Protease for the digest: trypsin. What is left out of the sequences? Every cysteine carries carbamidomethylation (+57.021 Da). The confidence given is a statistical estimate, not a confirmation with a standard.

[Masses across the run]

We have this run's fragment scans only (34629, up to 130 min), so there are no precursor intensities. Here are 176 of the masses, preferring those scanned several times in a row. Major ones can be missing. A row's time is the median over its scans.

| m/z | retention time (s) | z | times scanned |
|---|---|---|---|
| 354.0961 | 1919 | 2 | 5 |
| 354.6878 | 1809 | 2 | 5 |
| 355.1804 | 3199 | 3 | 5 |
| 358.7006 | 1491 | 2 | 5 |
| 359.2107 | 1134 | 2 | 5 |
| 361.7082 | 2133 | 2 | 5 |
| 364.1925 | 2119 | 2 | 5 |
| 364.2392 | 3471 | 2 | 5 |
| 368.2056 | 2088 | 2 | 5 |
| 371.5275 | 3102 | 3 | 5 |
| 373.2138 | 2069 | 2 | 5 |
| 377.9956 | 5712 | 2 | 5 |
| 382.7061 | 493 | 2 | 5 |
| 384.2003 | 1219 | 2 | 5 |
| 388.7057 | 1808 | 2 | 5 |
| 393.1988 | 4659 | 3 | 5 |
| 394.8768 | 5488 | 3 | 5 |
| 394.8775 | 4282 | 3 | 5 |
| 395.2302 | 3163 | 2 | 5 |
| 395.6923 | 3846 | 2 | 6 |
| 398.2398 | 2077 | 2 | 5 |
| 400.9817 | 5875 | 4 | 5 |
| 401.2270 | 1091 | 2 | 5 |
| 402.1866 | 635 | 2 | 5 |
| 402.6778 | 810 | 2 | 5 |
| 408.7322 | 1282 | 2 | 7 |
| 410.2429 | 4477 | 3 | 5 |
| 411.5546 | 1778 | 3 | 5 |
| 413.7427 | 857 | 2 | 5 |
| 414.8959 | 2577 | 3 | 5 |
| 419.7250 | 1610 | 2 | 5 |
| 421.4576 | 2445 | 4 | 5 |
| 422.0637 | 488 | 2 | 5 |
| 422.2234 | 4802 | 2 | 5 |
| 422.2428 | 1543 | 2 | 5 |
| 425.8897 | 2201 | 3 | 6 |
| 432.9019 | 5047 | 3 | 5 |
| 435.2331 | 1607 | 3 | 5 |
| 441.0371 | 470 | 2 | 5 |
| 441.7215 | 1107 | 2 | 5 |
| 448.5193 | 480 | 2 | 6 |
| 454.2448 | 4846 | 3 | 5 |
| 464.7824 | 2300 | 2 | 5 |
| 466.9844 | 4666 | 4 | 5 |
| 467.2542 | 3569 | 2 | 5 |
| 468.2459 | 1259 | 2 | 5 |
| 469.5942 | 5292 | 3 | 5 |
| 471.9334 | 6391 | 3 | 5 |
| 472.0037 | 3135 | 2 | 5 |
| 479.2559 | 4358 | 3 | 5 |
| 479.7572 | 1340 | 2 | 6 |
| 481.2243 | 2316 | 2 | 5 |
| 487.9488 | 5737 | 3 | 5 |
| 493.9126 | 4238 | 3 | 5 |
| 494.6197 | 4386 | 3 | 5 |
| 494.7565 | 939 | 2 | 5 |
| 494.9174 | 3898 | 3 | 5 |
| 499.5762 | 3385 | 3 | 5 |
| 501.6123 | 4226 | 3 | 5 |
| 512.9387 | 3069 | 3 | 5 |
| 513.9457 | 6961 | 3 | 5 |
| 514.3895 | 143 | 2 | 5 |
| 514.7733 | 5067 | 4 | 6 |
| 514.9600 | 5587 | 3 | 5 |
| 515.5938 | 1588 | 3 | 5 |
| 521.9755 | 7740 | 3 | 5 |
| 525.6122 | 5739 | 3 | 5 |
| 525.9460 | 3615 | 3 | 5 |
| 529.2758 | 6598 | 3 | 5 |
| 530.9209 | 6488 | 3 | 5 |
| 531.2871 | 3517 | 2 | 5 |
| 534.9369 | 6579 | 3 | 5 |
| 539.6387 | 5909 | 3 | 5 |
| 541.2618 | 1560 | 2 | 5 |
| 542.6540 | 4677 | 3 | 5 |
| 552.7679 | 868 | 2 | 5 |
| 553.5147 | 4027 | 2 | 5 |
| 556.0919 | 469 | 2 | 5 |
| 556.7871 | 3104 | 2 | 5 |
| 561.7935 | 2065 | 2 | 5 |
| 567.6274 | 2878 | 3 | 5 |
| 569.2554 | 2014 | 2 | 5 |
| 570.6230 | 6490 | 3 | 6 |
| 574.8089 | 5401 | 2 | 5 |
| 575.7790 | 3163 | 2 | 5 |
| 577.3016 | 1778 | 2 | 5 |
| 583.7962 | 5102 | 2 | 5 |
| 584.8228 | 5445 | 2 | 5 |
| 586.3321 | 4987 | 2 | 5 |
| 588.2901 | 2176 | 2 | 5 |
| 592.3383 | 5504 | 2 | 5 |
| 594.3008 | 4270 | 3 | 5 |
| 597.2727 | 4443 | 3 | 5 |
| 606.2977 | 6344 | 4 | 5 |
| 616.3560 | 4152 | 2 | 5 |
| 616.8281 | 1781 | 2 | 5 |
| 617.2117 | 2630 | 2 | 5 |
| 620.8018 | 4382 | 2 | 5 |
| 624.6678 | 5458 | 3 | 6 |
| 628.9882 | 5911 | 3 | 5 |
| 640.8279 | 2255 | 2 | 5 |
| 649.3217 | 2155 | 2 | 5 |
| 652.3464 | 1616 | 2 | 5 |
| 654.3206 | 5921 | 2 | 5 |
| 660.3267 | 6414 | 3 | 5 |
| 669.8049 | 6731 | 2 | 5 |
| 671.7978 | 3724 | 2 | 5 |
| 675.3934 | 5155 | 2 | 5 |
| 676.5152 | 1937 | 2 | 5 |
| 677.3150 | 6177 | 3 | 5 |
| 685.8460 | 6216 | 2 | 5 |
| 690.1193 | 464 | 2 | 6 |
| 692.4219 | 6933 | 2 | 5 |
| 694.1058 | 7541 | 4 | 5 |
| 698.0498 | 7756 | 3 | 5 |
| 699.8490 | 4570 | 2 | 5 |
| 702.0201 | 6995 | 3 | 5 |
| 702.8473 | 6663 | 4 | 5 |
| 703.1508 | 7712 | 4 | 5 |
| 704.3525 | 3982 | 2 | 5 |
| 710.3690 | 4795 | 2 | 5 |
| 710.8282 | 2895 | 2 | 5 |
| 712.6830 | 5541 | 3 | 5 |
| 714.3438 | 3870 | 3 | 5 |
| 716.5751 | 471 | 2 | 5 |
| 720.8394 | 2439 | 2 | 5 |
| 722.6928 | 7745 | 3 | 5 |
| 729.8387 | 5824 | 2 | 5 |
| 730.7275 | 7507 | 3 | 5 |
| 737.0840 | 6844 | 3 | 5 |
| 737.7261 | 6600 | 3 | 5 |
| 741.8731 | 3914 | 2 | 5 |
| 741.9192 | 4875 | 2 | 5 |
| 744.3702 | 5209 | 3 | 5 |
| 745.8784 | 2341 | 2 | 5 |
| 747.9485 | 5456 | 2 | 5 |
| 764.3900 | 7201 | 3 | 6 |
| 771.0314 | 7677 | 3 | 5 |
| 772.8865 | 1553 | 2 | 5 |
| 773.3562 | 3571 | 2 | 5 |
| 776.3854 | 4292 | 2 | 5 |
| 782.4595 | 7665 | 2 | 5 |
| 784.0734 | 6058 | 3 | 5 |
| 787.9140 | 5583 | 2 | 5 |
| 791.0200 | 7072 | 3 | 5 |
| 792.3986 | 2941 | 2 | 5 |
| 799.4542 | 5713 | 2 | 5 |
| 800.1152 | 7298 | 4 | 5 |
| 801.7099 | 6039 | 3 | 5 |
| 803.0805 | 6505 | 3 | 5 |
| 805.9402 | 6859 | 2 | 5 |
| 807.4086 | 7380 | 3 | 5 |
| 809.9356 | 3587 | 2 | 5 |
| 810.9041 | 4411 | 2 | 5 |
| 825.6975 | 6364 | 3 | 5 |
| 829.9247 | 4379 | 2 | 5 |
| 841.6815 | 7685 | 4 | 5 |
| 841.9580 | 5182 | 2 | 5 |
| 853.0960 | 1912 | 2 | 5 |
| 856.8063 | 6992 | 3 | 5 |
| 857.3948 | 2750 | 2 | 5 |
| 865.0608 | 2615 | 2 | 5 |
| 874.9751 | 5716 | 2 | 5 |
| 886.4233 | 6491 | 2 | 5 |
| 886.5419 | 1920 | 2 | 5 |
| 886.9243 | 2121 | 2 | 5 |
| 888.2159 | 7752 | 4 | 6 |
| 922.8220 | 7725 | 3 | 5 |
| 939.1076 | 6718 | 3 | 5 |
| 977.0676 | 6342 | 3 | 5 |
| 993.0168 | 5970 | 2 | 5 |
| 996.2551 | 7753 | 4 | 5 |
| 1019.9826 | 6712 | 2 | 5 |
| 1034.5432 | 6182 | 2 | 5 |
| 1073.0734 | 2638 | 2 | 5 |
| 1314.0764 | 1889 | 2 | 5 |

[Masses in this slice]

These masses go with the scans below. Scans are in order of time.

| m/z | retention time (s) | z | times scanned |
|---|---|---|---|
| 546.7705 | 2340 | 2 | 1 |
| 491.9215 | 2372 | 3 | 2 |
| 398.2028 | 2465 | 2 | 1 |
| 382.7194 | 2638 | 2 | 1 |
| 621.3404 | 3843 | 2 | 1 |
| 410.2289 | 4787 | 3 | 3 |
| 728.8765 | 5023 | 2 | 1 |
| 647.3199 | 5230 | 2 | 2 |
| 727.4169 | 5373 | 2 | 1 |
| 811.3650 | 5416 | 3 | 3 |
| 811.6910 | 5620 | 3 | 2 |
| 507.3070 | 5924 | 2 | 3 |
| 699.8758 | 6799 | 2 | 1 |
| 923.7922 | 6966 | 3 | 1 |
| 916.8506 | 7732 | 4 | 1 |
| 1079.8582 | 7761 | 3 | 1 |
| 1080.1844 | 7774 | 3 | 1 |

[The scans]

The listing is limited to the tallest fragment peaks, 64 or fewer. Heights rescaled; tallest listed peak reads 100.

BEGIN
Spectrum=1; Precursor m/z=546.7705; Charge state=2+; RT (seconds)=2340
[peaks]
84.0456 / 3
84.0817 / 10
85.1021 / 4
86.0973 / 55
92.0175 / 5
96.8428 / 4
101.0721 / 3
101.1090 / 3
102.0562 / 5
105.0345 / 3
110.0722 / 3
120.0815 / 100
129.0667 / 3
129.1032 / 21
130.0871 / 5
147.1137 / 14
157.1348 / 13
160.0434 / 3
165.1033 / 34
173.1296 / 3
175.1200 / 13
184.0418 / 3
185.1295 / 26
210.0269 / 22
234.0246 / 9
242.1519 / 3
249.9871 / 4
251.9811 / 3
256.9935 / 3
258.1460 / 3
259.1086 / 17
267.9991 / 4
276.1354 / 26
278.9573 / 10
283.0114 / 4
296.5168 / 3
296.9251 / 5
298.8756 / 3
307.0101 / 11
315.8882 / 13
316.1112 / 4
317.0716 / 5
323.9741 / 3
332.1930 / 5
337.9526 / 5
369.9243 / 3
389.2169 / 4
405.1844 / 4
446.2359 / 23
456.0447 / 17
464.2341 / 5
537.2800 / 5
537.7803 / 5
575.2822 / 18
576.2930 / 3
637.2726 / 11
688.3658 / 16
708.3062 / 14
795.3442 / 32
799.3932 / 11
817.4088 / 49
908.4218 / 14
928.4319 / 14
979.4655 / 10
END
Candidate: FQELEGGGQK
ID confidence: high
Matched peaks: {"imm(E-H2O)": 84.0456, "imm(K-NH3)": 84.0817, "imm(L/I)": 86.0973, "imm(Q)": 101.0721, "imm(K)": 101.1090, "imm(E)": 102.0562, "imm(F)": 120.0815, "y1-H2O+": 129.1032, "y1-NH3+": 130.0871, "y1+": 147.1137, "y2-NH3+": 258.1460, "b2-NH3+": 259.1086, "b2+": 276.1354, "y3+": 332.1930, "y4+": 389.2169, "b3+": 405.1844, "y5+": 446.2359, "y9-H2O++": 464.2341, "y6+": 575.2822, "y7+": 688.3658, "y8-H2O+": 799.3932, "y8+": 817.4088}

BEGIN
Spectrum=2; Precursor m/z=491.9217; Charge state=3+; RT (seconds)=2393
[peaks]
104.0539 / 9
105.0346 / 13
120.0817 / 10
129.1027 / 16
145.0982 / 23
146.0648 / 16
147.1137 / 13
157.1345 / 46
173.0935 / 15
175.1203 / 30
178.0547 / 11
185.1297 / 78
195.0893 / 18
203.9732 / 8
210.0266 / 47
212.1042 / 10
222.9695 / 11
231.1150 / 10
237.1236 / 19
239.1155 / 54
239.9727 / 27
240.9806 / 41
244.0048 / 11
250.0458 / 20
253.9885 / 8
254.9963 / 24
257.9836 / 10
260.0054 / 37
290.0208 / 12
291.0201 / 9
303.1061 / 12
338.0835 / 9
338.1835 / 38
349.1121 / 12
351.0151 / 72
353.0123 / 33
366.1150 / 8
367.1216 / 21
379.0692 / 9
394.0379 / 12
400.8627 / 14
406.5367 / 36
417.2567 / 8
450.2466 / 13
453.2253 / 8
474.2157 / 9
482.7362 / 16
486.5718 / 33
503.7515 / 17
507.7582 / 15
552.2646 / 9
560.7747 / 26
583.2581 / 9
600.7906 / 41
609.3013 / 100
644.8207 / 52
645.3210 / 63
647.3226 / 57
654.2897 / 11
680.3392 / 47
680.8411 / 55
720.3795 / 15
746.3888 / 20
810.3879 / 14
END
Candidate: not identified

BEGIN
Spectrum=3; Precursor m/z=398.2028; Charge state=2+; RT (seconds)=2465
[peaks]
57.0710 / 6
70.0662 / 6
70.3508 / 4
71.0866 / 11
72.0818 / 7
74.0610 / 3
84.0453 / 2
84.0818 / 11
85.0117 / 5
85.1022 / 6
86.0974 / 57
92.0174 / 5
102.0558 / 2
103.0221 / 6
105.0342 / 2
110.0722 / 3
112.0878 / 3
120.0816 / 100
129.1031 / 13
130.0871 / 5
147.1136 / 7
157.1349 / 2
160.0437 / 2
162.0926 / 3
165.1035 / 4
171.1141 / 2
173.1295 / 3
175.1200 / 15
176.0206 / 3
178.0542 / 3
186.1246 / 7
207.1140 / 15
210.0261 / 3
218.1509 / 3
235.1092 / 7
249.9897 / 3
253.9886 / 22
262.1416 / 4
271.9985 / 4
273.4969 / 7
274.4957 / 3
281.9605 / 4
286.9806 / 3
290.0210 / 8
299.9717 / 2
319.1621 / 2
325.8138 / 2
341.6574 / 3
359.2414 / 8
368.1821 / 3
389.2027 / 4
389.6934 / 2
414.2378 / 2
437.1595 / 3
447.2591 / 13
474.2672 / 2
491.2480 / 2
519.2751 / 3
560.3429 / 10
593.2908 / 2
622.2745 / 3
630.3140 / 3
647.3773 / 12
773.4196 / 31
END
Candidate: AYSDALR
ID confidence: low
Matched peaks: {"imm(L/I)": 86.0974, "imm(R-NH3)": 112.0878, "y1+": 175.1200, "a2+": 207.1140, "b2+": 235.1092, "y3+": 359.2414, "parent-H2O++": 389.2027, "parent-NH3++": 389.6934, "b4+": 437.1595, "y4+": 474.2672}

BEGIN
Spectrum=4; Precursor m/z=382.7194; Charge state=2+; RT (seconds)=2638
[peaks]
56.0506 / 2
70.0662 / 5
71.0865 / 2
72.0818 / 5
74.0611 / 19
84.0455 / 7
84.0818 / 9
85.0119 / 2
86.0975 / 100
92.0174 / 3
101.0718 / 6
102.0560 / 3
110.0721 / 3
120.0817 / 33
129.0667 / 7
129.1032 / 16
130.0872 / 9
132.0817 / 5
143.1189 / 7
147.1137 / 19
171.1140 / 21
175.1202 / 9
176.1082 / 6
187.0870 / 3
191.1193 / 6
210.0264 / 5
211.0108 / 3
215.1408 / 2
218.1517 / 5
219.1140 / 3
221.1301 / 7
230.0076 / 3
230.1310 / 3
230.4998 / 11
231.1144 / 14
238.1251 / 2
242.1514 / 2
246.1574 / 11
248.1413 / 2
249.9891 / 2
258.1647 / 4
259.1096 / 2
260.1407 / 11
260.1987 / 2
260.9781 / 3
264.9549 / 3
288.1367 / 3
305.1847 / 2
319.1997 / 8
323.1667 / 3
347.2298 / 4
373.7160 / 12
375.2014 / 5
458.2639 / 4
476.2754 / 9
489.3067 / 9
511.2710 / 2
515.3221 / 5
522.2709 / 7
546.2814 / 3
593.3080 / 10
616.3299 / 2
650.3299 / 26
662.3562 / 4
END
Candidate: QFGLTAK
ID confidence: medium
Matched peaks: {"imm(T)": 74.0611, "imm(Q-NH3)": 84.0455, "imm(K-NH3)": 84.0818, "imm(L/I)": 86.0975, "a1+": 101.0718, "imm(F)": 120.0817, "y1-H2O+": 129.1032, "y1-NH3+": 130.0872, "y1+": 147.1137, "y2+": 218.1517, "a2+": 248.1413, "b2-NH3+": 259.1096, "y3+": 319.1997, "parent-H2O++": 373.7160, "y5+": 489.3067}
Looks chimeric with: LGAFEAR [z=2] - b2+ 171.1140, y1+ 175.1202, b3+ 242.1514, y2+ 246.1574, y3+ 375.2014, y4+ 522.2709, y5+ 593.3080, y6+ 650.3299

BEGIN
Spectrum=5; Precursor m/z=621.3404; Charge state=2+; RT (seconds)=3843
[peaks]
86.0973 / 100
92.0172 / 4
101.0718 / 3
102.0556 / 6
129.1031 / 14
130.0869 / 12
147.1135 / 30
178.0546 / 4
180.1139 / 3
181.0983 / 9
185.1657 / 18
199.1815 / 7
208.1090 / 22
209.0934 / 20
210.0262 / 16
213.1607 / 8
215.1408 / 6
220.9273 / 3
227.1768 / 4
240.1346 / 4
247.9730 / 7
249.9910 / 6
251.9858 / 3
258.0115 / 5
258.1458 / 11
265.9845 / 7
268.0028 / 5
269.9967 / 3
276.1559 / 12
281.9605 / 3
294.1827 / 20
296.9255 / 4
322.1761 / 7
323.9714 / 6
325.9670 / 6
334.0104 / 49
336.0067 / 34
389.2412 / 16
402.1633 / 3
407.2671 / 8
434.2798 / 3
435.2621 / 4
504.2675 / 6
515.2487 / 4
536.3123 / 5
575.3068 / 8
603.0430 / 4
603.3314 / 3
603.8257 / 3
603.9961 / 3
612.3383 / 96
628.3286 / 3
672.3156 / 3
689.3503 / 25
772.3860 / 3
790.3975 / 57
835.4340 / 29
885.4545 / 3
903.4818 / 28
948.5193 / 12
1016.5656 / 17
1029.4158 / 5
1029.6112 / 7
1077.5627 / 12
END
Candidate: QPILTNADLEK
ID confidence: high
Matched peaks: {"imm(L/I)": 86.0973, "a1+": 101.0718, "imm(E)": 102.0556, "y1-H2O+": 129.1031, "y1-NH3+": 130.0869, "y1+": 147.1135, "internal-IL-CO": 199.1815, "b2-H2O+": 208.1090, "b2-NH3+": 209.0934, "internal-LT": 215.1408, "internal-IL": 227.1768, "y2-H2O+": 258.1458, "y2+": 276.1559, "b3-NH3+": 322.1761, "y3+": 389.2412, "internal-TNAD": 402.1633, "b4-H2O+": 434.2798, "b4-NH3+": 435.2621, "y4+": 504.2675, "b5-NH3+": 536.3123, "y5+": 575.3068, "parent-H2O++": 612.3383, "y6+": 689.3503, "y7-H2O+": 772.3860, "y7+": 790.3975, "b8-H2O+": 835.4340, "y8+": 903.4818, "b9-H2O+": 948.5193, "y9+": 1016.5656, "b10-H2O+": 1077.5627}

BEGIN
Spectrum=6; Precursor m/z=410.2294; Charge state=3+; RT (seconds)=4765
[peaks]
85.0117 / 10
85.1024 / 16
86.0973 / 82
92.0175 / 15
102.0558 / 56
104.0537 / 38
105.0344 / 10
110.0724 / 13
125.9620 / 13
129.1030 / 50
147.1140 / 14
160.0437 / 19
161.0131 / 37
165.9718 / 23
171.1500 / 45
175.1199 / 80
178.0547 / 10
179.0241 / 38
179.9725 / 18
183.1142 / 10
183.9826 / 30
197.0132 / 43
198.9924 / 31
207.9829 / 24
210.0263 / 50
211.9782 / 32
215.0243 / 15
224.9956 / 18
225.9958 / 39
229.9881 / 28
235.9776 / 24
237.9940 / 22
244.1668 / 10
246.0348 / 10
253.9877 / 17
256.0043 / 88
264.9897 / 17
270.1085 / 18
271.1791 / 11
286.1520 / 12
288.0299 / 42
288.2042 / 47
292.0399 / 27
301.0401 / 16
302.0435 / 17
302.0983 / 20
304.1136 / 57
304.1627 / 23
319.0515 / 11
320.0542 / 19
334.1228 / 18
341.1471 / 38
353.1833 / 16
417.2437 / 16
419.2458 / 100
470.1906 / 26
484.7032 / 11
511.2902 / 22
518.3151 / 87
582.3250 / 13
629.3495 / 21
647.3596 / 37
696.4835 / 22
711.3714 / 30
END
Candidate: KLPDGAEVMLR
ID confidence: high
Matched peaks: {"imm(L/I)": 86.0973, "imm(E)": 102.0558, "imm(M)": 104.0537, "y1+": 175.1199, "internal-PDG": 270.1085, "y2-NH3+": 271.1791, "y2+": 288.2042, "internal-PDGA": 341.1471, "y3+": 419.2458, "internal-PDGAE": 470.1906, "b5+": 511.2902, "y4+": 518.3151, "b6+": 582.3250, "y5-H2O+": 629.3495, "y5+": 647.3596, "b7+": 711.3714}

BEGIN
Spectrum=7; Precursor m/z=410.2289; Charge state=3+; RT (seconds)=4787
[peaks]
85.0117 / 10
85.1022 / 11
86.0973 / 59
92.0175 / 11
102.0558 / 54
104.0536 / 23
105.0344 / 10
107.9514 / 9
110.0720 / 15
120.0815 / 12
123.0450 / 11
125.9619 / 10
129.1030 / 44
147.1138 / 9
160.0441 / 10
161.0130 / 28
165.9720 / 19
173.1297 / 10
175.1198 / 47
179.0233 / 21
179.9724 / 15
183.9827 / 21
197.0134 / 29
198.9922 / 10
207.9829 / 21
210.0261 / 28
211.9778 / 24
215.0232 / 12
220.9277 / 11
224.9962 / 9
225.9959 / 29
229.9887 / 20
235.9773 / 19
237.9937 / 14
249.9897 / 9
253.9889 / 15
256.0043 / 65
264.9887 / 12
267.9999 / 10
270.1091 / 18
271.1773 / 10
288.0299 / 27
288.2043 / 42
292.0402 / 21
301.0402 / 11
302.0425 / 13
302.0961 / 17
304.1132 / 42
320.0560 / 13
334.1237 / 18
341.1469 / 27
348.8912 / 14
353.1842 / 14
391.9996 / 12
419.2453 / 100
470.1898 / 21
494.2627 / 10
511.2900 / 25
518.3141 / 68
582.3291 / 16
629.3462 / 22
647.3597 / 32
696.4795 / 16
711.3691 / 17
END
Same precursor as scan 6 and at about the same time. Shared peaks include that scan's b5+, b6+, b7+, y1+, y2+, y3+, y4+ and y5+.
Candidate: KLPDGAEVMLR
ID confidence: high
Matched peaks: {"imm(L/I)": 86.0973, "imm(E)": 102.0558, "imm(M)": 104.0536, "y1+": 175.1198, "internal-PDG": 270.1091, "y2-NH3+": 271.1773, "y2+": 288.2043, "internal-PDGA": 341.1469, "y3+": 419.2453, "internal-PDGAE": 470.1898, "b5-NH3+": 494.2627, "b5+": 511.2900, "y4+": 518.3141, "b6+": 582.3291, "y5-H2O+": 629.3462, "y5+": 647.3597, "b7+": 711.3691}

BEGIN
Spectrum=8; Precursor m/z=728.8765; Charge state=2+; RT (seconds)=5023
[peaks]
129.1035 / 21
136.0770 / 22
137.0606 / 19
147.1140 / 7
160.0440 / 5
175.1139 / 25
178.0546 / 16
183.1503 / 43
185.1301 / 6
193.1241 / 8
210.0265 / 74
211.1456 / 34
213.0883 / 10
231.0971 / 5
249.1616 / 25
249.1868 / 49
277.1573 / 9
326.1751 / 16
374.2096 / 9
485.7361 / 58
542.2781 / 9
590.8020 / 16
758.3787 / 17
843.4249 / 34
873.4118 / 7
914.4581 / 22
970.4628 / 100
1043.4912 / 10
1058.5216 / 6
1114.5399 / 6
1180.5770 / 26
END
Candidate: YLPLPDGSVNPER
ID confidence: high
Matched peaks: {"imm(Y)": 136.0770, "internal-LP-CO": 183.1503, "internal-LP": 211.1456, "internal-PD": 213.0883, "a2+": 249.1616, "b2+": 277.1573, "internal-LPD": 326.1751, "b3+": 374.2096, "y9++": 485.7361, "y10++": 542.2781, "y11++": 590.8020, "y7+": 758.3787, "b8+": 843.4249, "y8+": 873.4118, "y9+": 970.4628}

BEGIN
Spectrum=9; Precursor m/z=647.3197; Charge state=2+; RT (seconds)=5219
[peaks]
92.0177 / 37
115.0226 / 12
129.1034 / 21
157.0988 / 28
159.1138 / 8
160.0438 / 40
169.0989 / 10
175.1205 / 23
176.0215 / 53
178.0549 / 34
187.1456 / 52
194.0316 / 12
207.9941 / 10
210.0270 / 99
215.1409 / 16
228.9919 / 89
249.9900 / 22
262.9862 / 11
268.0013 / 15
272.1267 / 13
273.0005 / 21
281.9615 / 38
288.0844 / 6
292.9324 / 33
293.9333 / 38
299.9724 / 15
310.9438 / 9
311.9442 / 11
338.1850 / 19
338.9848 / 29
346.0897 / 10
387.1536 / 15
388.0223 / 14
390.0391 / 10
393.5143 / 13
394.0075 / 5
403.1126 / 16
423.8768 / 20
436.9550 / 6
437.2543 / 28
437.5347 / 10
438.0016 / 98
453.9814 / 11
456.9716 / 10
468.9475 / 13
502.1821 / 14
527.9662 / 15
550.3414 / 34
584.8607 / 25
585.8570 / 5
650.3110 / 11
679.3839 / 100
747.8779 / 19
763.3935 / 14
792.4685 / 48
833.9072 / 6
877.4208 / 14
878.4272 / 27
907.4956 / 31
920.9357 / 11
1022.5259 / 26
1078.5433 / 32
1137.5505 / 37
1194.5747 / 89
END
Candidate: VGDDDIEIVYR
ID confidence: high
Matched peaks: {"a2+": 129.1034, "b2+": 157.0988, "y1+": 175.1205, "b3+": 272.1267, "internal-GDD": 288.0844, "y2+": 338.1850, "internal-DDD": 346.0897, "b4+": 387.1536, "internal-GDDD": 403.1126, "y3+": 437.2543, "b5+": 502.1821, "y4+": 550.3414, "y5+": 679.3839, "y6+": 792.4685, "y7+": 907.4956, "y8+": 1022.5259, "y9+": 1137.5505, "y10+": 1194.5747}

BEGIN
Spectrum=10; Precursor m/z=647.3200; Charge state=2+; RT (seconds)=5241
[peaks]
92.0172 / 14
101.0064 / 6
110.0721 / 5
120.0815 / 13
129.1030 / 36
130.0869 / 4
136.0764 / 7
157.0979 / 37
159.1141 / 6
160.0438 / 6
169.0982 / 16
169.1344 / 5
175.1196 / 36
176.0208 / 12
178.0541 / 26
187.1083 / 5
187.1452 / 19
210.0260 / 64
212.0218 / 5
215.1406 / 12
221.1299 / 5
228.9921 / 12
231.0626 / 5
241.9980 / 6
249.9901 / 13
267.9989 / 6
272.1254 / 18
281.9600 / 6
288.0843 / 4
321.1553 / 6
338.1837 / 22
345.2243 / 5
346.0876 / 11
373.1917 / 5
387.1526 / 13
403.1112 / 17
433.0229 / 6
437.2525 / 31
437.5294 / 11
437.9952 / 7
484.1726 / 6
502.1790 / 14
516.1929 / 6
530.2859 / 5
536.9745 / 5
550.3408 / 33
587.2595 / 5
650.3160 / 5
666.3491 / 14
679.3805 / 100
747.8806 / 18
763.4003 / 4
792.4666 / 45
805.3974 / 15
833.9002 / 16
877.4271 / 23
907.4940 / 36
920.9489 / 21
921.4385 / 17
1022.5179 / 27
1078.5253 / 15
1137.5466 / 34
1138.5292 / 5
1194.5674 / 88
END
The same precursor as scan 9 and at about the same time. The peaks in common include that scan's y3+, y4+, y5+, y6+, y7+, y8+, y9+ and y10+.
Candidate: VGDDDIEIVYR
ID confidence: high
Matched peaks: {"a2+": 129.1030, "imm(Y)": 136.0764, "b2+": 157.0979, "y1+": 175.1196, "internal-DD": 231.0626, "b3+": 272.1254, "internal-GDD": 288.0843, "y2-NH3+": 321.1553, "y2+": 338.1837, "internal-DDD": 346.0876, "b4+": 387.1526, "internal-GDDD": 403.1112, "y3+": 437.2525, "b5-H2O+": 484.1726, "b5+": 502.1790, "y4+": 550.3408, "y5+": 679.3805, "y6+": 792.4666, "y7+": 907.4940, "y8+": 1022.5179, "y9+": 1137.5466, "y10+": 1194.5674}

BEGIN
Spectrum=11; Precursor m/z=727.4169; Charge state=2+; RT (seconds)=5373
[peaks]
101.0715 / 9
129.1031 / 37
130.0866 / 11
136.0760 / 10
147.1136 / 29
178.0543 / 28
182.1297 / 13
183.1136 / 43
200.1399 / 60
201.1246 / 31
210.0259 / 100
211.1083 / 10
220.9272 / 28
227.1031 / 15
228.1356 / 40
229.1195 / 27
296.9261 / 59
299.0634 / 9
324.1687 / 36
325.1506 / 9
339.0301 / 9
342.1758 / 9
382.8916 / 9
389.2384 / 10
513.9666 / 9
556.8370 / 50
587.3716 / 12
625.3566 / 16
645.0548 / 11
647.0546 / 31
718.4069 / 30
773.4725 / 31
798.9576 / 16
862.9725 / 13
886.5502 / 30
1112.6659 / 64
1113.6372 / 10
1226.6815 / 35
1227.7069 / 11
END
Candidate: QVNPELSVVVLEK
ID confidence: high
Matched peaks: {"a1+": 101.0715, "y1-H2O+": 129.1031, "y1-NH3+": 130.0866, "y1+": 147.1136, "internal-LS-H2O": 183.1136, "a2+": 200.1399, "internal-LS": 201.1246, "b2-NH3+": 211.1083, "internal-PE": 227.1031, "b2+": 228.1356, "b3-H2O+": 324.1687, "b3-NH3+": 325.1506, "b3+": 342.1758, "y3+": 389.2384, "y10++": 556.8370, "y5+": 587.3716, "internal-PELSVV": 625.3566, "parent-H2O++": 718.4069, "y7+": 773.4725, "y8+": 886.5502, "y10+": 1112.6659, "y11+": 1226.6815}

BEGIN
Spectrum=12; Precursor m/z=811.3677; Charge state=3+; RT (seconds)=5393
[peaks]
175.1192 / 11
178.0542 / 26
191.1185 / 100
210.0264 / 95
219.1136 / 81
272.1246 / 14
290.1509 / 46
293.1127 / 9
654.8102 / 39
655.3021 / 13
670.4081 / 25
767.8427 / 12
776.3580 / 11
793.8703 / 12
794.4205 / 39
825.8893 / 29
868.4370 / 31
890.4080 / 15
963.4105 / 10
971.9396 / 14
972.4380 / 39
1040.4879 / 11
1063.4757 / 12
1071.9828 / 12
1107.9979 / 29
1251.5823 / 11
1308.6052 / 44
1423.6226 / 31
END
Candidate: AFAAEYEVQDGPNGDGEMFTRK
ID confidence: high
Matched peaks: {"a2+": 191.1185, "b2+": 219.1136, "internal-AAE": 272.1246, "b3+": 290.1509, "internal-EY": 293.1127, "y12++": 654.8102, "y14-NH3++": 767.8427, "y14++": 776.3580, "y15++": 825.8893, "y7+": 868.4370, "y16++": 890.4080, "y17++": 971.9396, "y9+": 1040.4879, "y19-NH3++": 1063.4757, "y19++": 1071.9828, "y11+": 1251.5823, "y12+": 1308.6052, "y13+": 1423.6226}

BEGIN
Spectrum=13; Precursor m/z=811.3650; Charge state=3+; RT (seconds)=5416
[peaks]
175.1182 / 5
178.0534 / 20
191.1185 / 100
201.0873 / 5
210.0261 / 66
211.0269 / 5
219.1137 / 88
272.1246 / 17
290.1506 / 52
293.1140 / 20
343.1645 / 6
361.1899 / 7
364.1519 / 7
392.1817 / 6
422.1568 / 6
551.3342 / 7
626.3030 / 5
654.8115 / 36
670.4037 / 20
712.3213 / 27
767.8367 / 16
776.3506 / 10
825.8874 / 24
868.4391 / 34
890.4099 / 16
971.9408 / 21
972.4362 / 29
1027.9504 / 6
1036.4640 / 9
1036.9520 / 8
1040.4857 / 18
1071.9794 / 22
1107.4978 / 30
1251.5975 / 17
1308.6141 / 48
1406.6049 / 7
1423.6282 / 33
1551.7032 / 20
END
The same precursor as scan 12 and at about the same time. Recurring here: scan 12's y12+, y12++, y13+, y14++, y15++, y16++, y17++ and y19++.
Candidate: AFAAEYEVQDGPNGDGEMFTRK
ID confidence: high
Matched peaks: {"a2+": 191.1185, "internal-AE": 201.0873, "b2+": 219.1137, "internal-AAE": 272.1246, "b3+": 290.1506, "internal-EY": 293.1140, "internal-VQD": 343.1645, "b4+": 361.1899, "internal-AEY": 364.1519, "internal-YEV": 392.1817, "internal-EYE": 422.1568, "y4+": 551.3342, "y11++": 626.3030, "y12++": 654.8115, "y13++": 712.3213, "y14-NH3++": 767.8367, "y14++": 776.3506, "y15++": 825.8874, "y7+": 868.4391, "y16++": 890.4099, "y17++": 971.9408, "y17++ 13C": 972.4362, "y18-NH3++": 1027.9504, "y18++": 1036.4640, "y9+": 1040.4857, "y19++": 1071.9794, "y20++": 1107.4978, "y11+": 1251.5975, "y12+": 1308.6141, "y13-NH3+": 1406.6049, "y13+": 1423.6282, "y14+": 1551.7032}

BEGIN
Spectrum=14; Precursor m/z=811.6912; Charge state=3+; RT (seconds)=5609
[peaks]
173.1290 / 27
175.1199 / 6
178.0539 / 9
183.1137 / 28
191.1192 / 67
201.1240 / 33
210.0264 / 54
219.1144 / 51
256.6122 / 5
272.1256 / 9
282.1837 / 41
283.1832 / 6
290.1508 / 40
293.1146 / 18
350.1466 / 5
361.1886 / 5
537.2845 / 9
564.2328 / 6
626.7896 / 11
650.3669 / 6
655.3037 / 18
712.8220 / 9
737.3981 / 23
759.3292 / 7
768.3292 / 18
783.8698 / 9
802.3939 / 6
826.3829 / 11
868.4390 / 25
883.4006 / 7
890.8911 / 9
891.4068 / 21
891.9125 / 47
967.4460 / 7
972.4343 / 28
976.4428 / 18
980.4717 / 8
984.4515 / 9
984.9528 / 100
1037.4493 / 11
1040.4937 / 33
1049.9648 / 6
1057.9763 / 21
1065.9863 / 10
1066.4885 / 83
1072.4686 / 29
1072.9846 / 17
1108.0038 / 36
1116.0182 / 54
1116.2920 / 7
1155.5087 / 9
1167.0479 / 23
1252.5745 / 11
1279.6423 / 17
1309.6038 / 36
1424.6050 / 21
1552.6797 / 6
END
Against scan 12, the neutral mass is about 0.97 Da heavier. Shared peaks include that scan's b2+, b3+, y7+ and y9+. Moved by the same mass, divided by the ion's charge: that scan's y11+ to 1252.5745, y12+ to 1309.6038, y12++ to 655.3037, y13+ to 1424.6050, y15++ to 826.3829.
Candidate: AFAAEYEVQDGPN(+0.98)GDGEMFTRK
ID confidence: high
Matched peaks: {"a2+": 191.1192, "b2+": 219.1144, "internal-AAE": 272.1256, "b3+": 290.1508, "b4+": 361.1886, "y11++": 626.7896, "y12++": 655.3037, "y13++": 712.8220, "y14-NH3++": 768.3292, "y15++": 826.3829, "y7+": 868.4390, "y16++": 890.8911, "y17++": 972.4343, "y9+": 1040.4937, "y19++": 1072.4686, "y20++": 1108.0038, "y10+": 1155.5087, "y11+": 1252.5745, "y12+": 1309.6038, "y13+": 1424.6050, "y14+": 1552.6797}

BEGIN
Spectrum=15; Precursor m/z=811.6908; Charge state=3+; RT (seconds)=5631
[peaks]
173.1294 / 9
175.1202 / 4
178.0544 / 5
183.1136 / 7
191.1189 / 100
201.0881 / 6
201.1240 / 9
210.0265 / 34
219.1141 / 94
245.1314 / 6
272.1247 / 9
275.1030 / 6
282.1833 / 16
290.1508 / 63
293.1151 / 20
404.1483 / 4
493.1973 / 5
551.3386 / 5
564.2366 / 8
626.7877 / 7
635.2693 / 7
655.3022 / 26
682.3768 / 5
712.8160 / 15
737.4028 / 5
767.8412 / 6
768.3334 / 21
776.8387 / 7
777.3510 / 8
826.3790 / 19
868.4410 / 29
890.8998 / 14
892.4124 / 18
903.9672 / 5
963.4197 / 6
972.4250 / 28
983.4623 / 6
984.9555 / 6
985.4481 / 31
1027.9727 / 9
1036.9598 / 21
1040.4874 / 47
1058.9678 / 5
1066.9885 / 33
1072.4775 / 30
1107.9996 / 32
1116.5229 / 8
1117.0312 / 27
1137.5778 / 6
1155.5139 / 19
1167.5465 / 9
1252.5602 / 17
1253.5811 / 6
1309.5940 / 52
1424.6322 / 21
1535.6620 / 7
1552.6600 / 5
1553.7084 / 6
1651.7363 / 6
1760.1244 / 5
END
The same precursor as scan 14 and at about the same time. Shared peaks include that scan's y13+, y13++, y14+, y15++, y16++, y17++, y19++ and y20++.
Candidate: AFAAEYEVQDGPN(+0.98)GDGEMFTRK
ID confidence: high
Matched peaks: {"a2+": 191.1189, "internal-AE": 201.0881, "b2+": 219.1141, "internal-AAE": 272.1247, "internal-EY-H2O": 275.1030, "b3+": 290.1508, "internal-EY": 293.1151, "internal-AEYE": 493.1973, "y4+": 551.3386, "y11++": 626.7877, "y12++": 655.3022, "y5+": 682.3768, "y13++": 712.8160, "y14-H2O++": 767.8412, "y14-NH3++": 768.3334, "y14++": 776.8387, "y15++": 826.3790, "y7+": 868.4410, "y16++": 890.8998, "y17-H2O++": 963.4197, "y17++": 972.4250, "y8+": 983.4623, "y18++": 1036.9598, "y9+": 1040.4874, "y19++": 1072.4775, "y20++": 1107.9996, "y10+": 1155.5139, "y11+": 1252.5602, "y12+": 1309.5940, "y13+": 1424.6322, "y14-NH3+": 1535.6620, "y14+": 1552.6600, "y15+": 1651.7363}

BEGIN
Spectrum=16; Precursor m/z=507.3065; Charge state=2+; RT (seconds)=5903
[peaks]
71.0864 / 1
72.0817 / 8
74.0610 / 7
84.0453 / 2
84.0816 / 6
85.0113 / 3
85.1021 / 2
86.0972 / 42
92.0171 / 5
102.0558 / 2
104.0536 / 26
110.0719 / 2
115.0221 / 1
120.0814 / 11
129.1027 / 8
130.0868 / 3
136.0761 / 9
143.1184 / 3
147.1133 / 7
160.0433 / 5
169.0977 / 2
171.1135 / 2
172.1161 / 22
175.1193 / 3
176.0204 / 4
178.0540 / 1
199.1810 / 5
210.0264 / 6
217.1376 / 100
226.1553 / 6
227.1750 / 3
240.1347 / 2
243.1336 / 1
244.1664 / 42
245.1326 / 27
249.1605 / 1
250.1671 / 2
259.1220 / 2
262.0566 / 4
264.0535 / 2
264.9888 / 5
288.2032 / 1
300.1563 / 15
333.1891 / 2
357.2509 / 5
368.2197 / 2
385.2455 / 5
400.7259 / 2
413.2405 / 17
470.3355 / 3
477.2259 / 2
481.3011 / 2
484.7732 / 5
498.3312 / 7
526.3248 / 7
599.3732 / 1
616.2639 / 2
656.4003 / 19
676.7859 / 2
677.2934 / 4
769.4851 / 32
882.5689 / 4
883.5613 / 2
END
Candidate: MIIGELLPK
ID confidence: low
Lower-ranked matches: MLIGELLPK (low)
Mass alone cannot separate the I and L versions.
Matched peaks, assuming the first: {"imm(E-H2O)": 84.0453, "imm(K-NH3)": 84.0816, "imm(L/I)": 86.0972, "imm(E)": 102.0558, "imm(M)": 104.0536, "y1-H2O+": 129.1027, "y1-NH3+": 130.0868, "internal-IG-CO": 143.1184, "y1+": 147.1133, "internal-IG": 171.1135, "internal-II-CO": 199.1810, "a2+": 217.1376, "y2-H2O+": 226.1553, "internal-II": 227.1750, "internal-EL": 243.1336, "y2+": 244.1664, "b2+": 245.1326, "internal-IGE": 300.1563, "y3+": 357.2509, "y7++": 385.2455, "internal-IIGE": 413.2405, "y4+": 470.3355, "y5+": 599.3732, "y6+": 656.4003, "y7+": 769.4851, "y8+": 882.5689}

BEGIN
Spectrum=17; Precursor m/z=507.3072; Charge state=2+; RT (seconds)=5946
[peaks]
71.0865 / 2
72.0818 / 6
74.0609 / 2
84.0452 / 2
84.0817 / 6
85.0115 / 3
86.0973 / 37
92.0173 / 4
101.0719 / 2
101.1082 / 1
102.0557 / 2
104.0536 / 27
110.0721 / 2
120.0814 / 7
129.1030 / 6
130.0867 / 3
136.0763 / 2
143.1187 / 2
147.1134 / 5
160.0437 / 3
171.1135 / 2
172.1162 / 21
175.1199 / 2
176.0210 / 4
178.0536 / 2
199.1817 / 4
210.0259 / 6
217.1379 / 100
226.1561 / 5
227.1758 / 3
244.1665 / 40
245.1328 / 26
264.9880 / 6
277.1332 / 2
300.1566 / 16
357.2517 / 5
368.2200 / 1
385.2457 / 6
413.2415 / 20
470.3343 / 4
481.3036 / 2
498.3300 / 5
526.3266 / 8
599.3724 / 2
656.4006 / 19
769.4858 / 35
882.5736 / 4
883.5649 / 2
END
Candidate: MIIGELLPK
ID confidence: low
Lower-ranked matches: MLIGELLPK (low)
Mass alone cannot separate the I and L versions.
Matched peaks, assuming the first: {"imm(E-H2O)": 84.0452, "imm(K-NH3)": 84.0817, "imm(L/I)": 86.0973, "imm(K)": 101.1082, "imm(E)": 102.0557, "imm(M)": 104.0536, "y1-H2O+": 129.1030, "y1-NH3+": 130.0867, "internal-IG-CO": 143.1187, "y1+": 147.1134, "internal-IG": 171.1135, "internal-II-CO": 199.1817, "a2+": 217.1379, "y2-H2O+": 226.1561, "internal-II": 227.1758, "y2+": 244.1665, "b2+": 245.1328, "internal-IGE": 300.1566, "y3+": 357.2517, "y7++": 385.2457, "internal-IIGE": 413.2415, "y4+": 470.3343, "y6+": 656.4006, "y7+": 769.4858, "y8+": 882.5736}

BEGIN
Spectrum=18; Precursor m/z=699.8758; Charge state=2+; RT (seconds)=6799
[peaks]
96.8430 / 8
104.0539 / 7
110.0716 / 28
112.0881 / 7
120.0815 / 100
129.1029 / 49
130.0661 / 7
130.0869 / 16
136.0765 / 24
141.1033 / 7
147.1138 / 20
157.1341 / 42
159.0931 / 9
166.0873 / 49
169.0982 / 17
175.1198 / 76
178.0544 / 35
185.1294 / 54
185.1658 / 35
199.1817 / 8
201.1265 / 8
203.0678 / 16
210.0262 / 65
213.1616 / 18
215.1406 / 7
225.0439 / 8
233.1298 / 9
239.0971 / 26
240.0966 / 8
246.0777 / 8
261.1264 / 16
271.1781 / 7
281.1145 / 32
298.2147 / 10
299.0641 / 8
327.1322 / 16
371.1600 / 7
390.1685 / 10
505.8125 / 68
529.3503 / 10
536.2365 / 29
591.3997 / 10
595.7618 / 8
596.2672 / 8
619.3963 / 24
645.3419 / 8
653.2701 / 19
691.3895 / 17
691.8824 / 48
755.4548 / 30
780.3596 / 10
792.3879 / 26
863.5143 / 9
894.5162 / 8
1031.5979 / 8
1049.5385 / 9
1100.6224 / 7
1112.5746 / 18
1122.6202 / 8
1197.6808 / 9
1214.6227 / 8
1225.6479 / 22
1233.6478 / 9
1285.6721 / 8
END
Candidate: ALLLAHPFPASDF
ID confidence: high
Matched peaks: {"imm(H)": 110.0716, "imm(F)": 120.0815, "a2+": 157.1341, "y1+": 166.0873, "b2+": 185.1294, "y2+": 281.1145, "b3+": 298.2147, "internal-PASD": 371.1600, "y5+": 536.2365, "a6+": 591.3997, "b6+": 619.3963, "y7+": 780.3596, "b8+": 863.5143, "b10+": 1031.5979, "b11-H2O+": 1100.6224, "y11+": 1214.6227}

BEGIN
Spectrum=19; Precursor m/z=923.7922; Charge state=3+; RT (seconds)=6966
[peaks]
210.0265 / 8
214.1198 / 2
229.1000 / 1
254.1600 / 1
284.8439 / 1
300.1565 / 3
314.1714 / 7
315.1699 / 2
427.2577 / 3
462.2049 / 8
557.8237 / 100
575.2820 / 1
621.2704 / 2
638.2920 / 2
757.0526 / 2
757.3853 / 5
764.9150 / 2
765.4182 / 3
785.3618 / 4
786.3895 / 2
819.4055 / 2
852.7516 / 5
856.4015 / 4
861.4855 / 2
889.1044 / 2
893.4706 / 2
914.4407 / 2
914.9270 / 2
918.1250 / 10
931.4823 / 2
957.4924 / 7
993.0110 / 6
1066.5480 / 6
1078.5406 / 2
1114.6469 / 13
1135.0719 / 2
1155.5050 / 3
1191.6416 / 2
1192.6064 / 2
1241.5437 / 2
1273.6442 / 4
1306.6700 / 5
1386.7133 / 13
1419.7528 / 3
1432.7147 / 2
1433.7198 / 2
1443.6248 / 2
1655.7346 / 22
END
Candidate: NVTADHFAGAAADEVADPRPYAEILR
ID confidence: fairly high
Matched peaks: {"b2+": 214.1198, "internal-PR": 254.1600, "internal-EVA": 300.1565, "internal-AEI": 314.1714, "b3+": 315.1699, "internal-AEIL": 427.2577, "y9++": 557.8237, "b6+": 638.2920, "y13++": 764.9150, "y13++ 13C": 765.4182, "b7+": 785.3618, "b8+": 856.4015, "y7+": 861.4855, "y16++": 893.4706, "parent-NH3+++": 918.1250, "y18++": 957.4924, "y19++": 993.0110, "y20++": 1066.5480, "y9+": 1114.6469, "y21++": 1135.0719, "y22++": 1192.6064, "b13+": 1241.5437, "b17+": 1655.7346}

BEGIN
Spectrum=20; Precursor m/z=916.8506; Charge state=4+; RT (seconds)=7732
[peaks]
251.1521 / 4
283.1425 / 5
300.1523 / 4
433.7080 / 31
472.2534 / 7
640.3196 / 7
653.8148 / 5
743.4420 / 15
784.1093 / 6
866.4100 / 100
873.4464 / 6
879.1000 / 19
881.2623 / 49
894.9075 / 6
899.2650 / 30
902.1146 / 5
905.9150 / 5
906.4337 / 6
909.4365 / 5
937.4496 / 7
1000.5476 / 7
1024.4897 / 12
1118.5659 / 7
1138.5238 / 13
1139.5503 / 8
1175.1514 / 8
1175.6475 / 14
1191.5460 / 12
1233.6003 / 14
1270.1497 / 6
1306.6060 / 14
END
Candidate: unidentified

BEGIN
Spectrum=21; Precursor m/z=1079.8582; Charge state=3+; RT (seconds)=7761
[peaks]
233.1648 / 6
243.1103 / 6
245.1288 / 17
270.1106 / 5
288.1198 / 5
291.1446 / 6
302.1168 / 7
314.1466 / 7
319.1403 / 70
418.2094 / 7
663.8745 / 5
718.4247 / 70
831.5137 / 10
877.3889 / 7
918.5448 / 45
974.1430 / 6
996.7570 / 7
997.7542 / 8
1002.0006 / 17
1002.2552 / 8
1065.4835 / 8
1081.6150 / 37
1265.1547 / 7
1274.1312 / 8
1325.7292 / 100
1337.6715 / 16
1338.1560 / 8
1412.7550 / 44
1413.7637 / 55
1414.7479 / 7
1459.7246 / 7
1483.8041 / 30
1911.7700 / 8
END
Candidate: NGFVSDDWKQDFANQASPFYSLPSFLVR at M+2
ID confidence: fairly high
Matched peaks: {"internal-NQ": 243.1103, "internal-PF": 245.1288, "a3+": 291.1446, "b3-NH3+": 302.1168, "internal-ANQ": 314.1466, "b3+": 319.1403, "b4+": 418.2094, "y6+": 718.4247, "y7+": 831.5137, "y8+": 918.5448, "y9+": 1081.6150, "y11+": 1325.7292, "y12+": 1412.7550, "y12+ 13C": 1413.7637, "y13+": 1483.8041}

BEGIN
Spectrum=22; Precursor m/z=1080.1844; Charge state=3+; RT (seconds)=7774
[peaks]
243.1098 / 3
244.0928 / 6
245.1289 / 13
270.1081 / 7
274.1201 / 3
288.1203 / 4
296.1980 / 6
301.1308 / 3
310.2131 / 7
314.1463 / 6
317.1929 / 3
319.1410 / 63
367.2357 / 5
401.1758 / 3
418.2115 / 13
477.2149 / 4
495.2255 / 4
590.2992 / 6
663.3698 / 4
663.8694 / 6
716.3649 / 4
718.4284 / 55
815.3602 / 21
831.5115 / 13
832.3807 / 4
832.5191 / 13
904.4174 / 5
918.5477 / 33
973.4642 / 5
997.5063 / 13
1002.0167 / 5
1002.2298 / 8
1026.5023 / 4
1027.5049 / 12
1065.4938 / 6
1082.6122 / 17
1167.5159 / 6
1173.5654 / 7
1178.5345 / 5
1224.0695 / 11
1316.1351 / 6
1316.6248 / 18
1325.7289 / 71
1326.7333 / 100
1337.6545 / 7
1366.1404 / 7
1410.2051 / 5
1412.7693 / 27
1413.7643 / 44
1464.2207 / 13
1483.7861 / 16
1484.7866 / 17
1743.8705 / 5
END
Candidate: NGFVSDDWKQDFAN(+0.98)QASPFYSLPSFLVR at M+2
ID confidence: low
Lower-ranked matches: NGFVSDDWKQ(+0.98)DFANQASPFYSLPSFLVR at M+2 (very low); NGFVSDDWKQDFANQ(+0.98)ASPFYSLPSFLVR at M+2 (very low)
Matched peaks, assuming the first: {"b3-H2O+": 301.1308, "b3+": 319.1410, "b4+": 418.2115, "internal-SPFY": 495.2255, "y11++": 663.3698, "y11++ 13C": 663.8694, "y6+": 718.4284, "y7+": 831.5115, "y7+ 13C": 832.5191, "y8+": 918.5477, "y11+": 1325.7289, "y11+ 13C": 1326.7333, "y12+": 1412.7693, "y12+ 13C": 1413.7643, "y13+": 1483.7861, "y13+ 13C": 1484.7866}

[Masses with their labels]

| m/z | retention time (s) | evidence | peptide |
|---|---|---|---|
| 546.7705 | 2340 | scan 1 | FQELEGGGQK |
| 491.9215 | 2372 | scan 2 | no label |
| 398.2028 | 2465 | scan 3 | AYSDALR (only a guess) |
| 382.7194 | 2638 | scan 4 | QFGLTAK (uncertain) |
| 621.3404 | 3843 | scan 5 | QPILTNADLEK |
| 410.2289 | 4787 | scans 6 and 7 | KLPDGAEVMLR |
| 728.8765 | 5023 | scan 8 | YLPLPDGSVNPER |
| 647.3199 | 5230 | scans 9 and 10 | VGDDDIEIVYR |
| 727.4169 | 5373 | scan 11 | QVNPELSVVVLEK |
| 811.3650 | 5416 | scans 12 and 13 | AFAAEYEVQDGPNGDGEMFTRK |
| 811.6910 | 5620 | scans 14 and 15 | AFAAEYEVQDGPN(+0.98)GDGEMFTRK |
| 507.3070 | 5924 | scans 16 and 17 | MIIGELLPK (I or L uncertain) |
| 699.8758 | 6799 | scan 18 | ALLLAHPFPASDF |
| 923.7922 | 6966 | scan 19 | NVTADHFAGAAADEVADPRPYAEILR |
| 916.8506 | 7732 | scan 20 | no label |
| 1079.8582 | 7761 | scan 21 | NGFVSDDWKQDFANQASPFYSLPSFLVR at M+2 |
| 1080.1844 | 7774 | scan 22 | NGFVSDDWKQDFAN(+0.98)QASPFYSLPSFLVR at M+2 (uncertain) |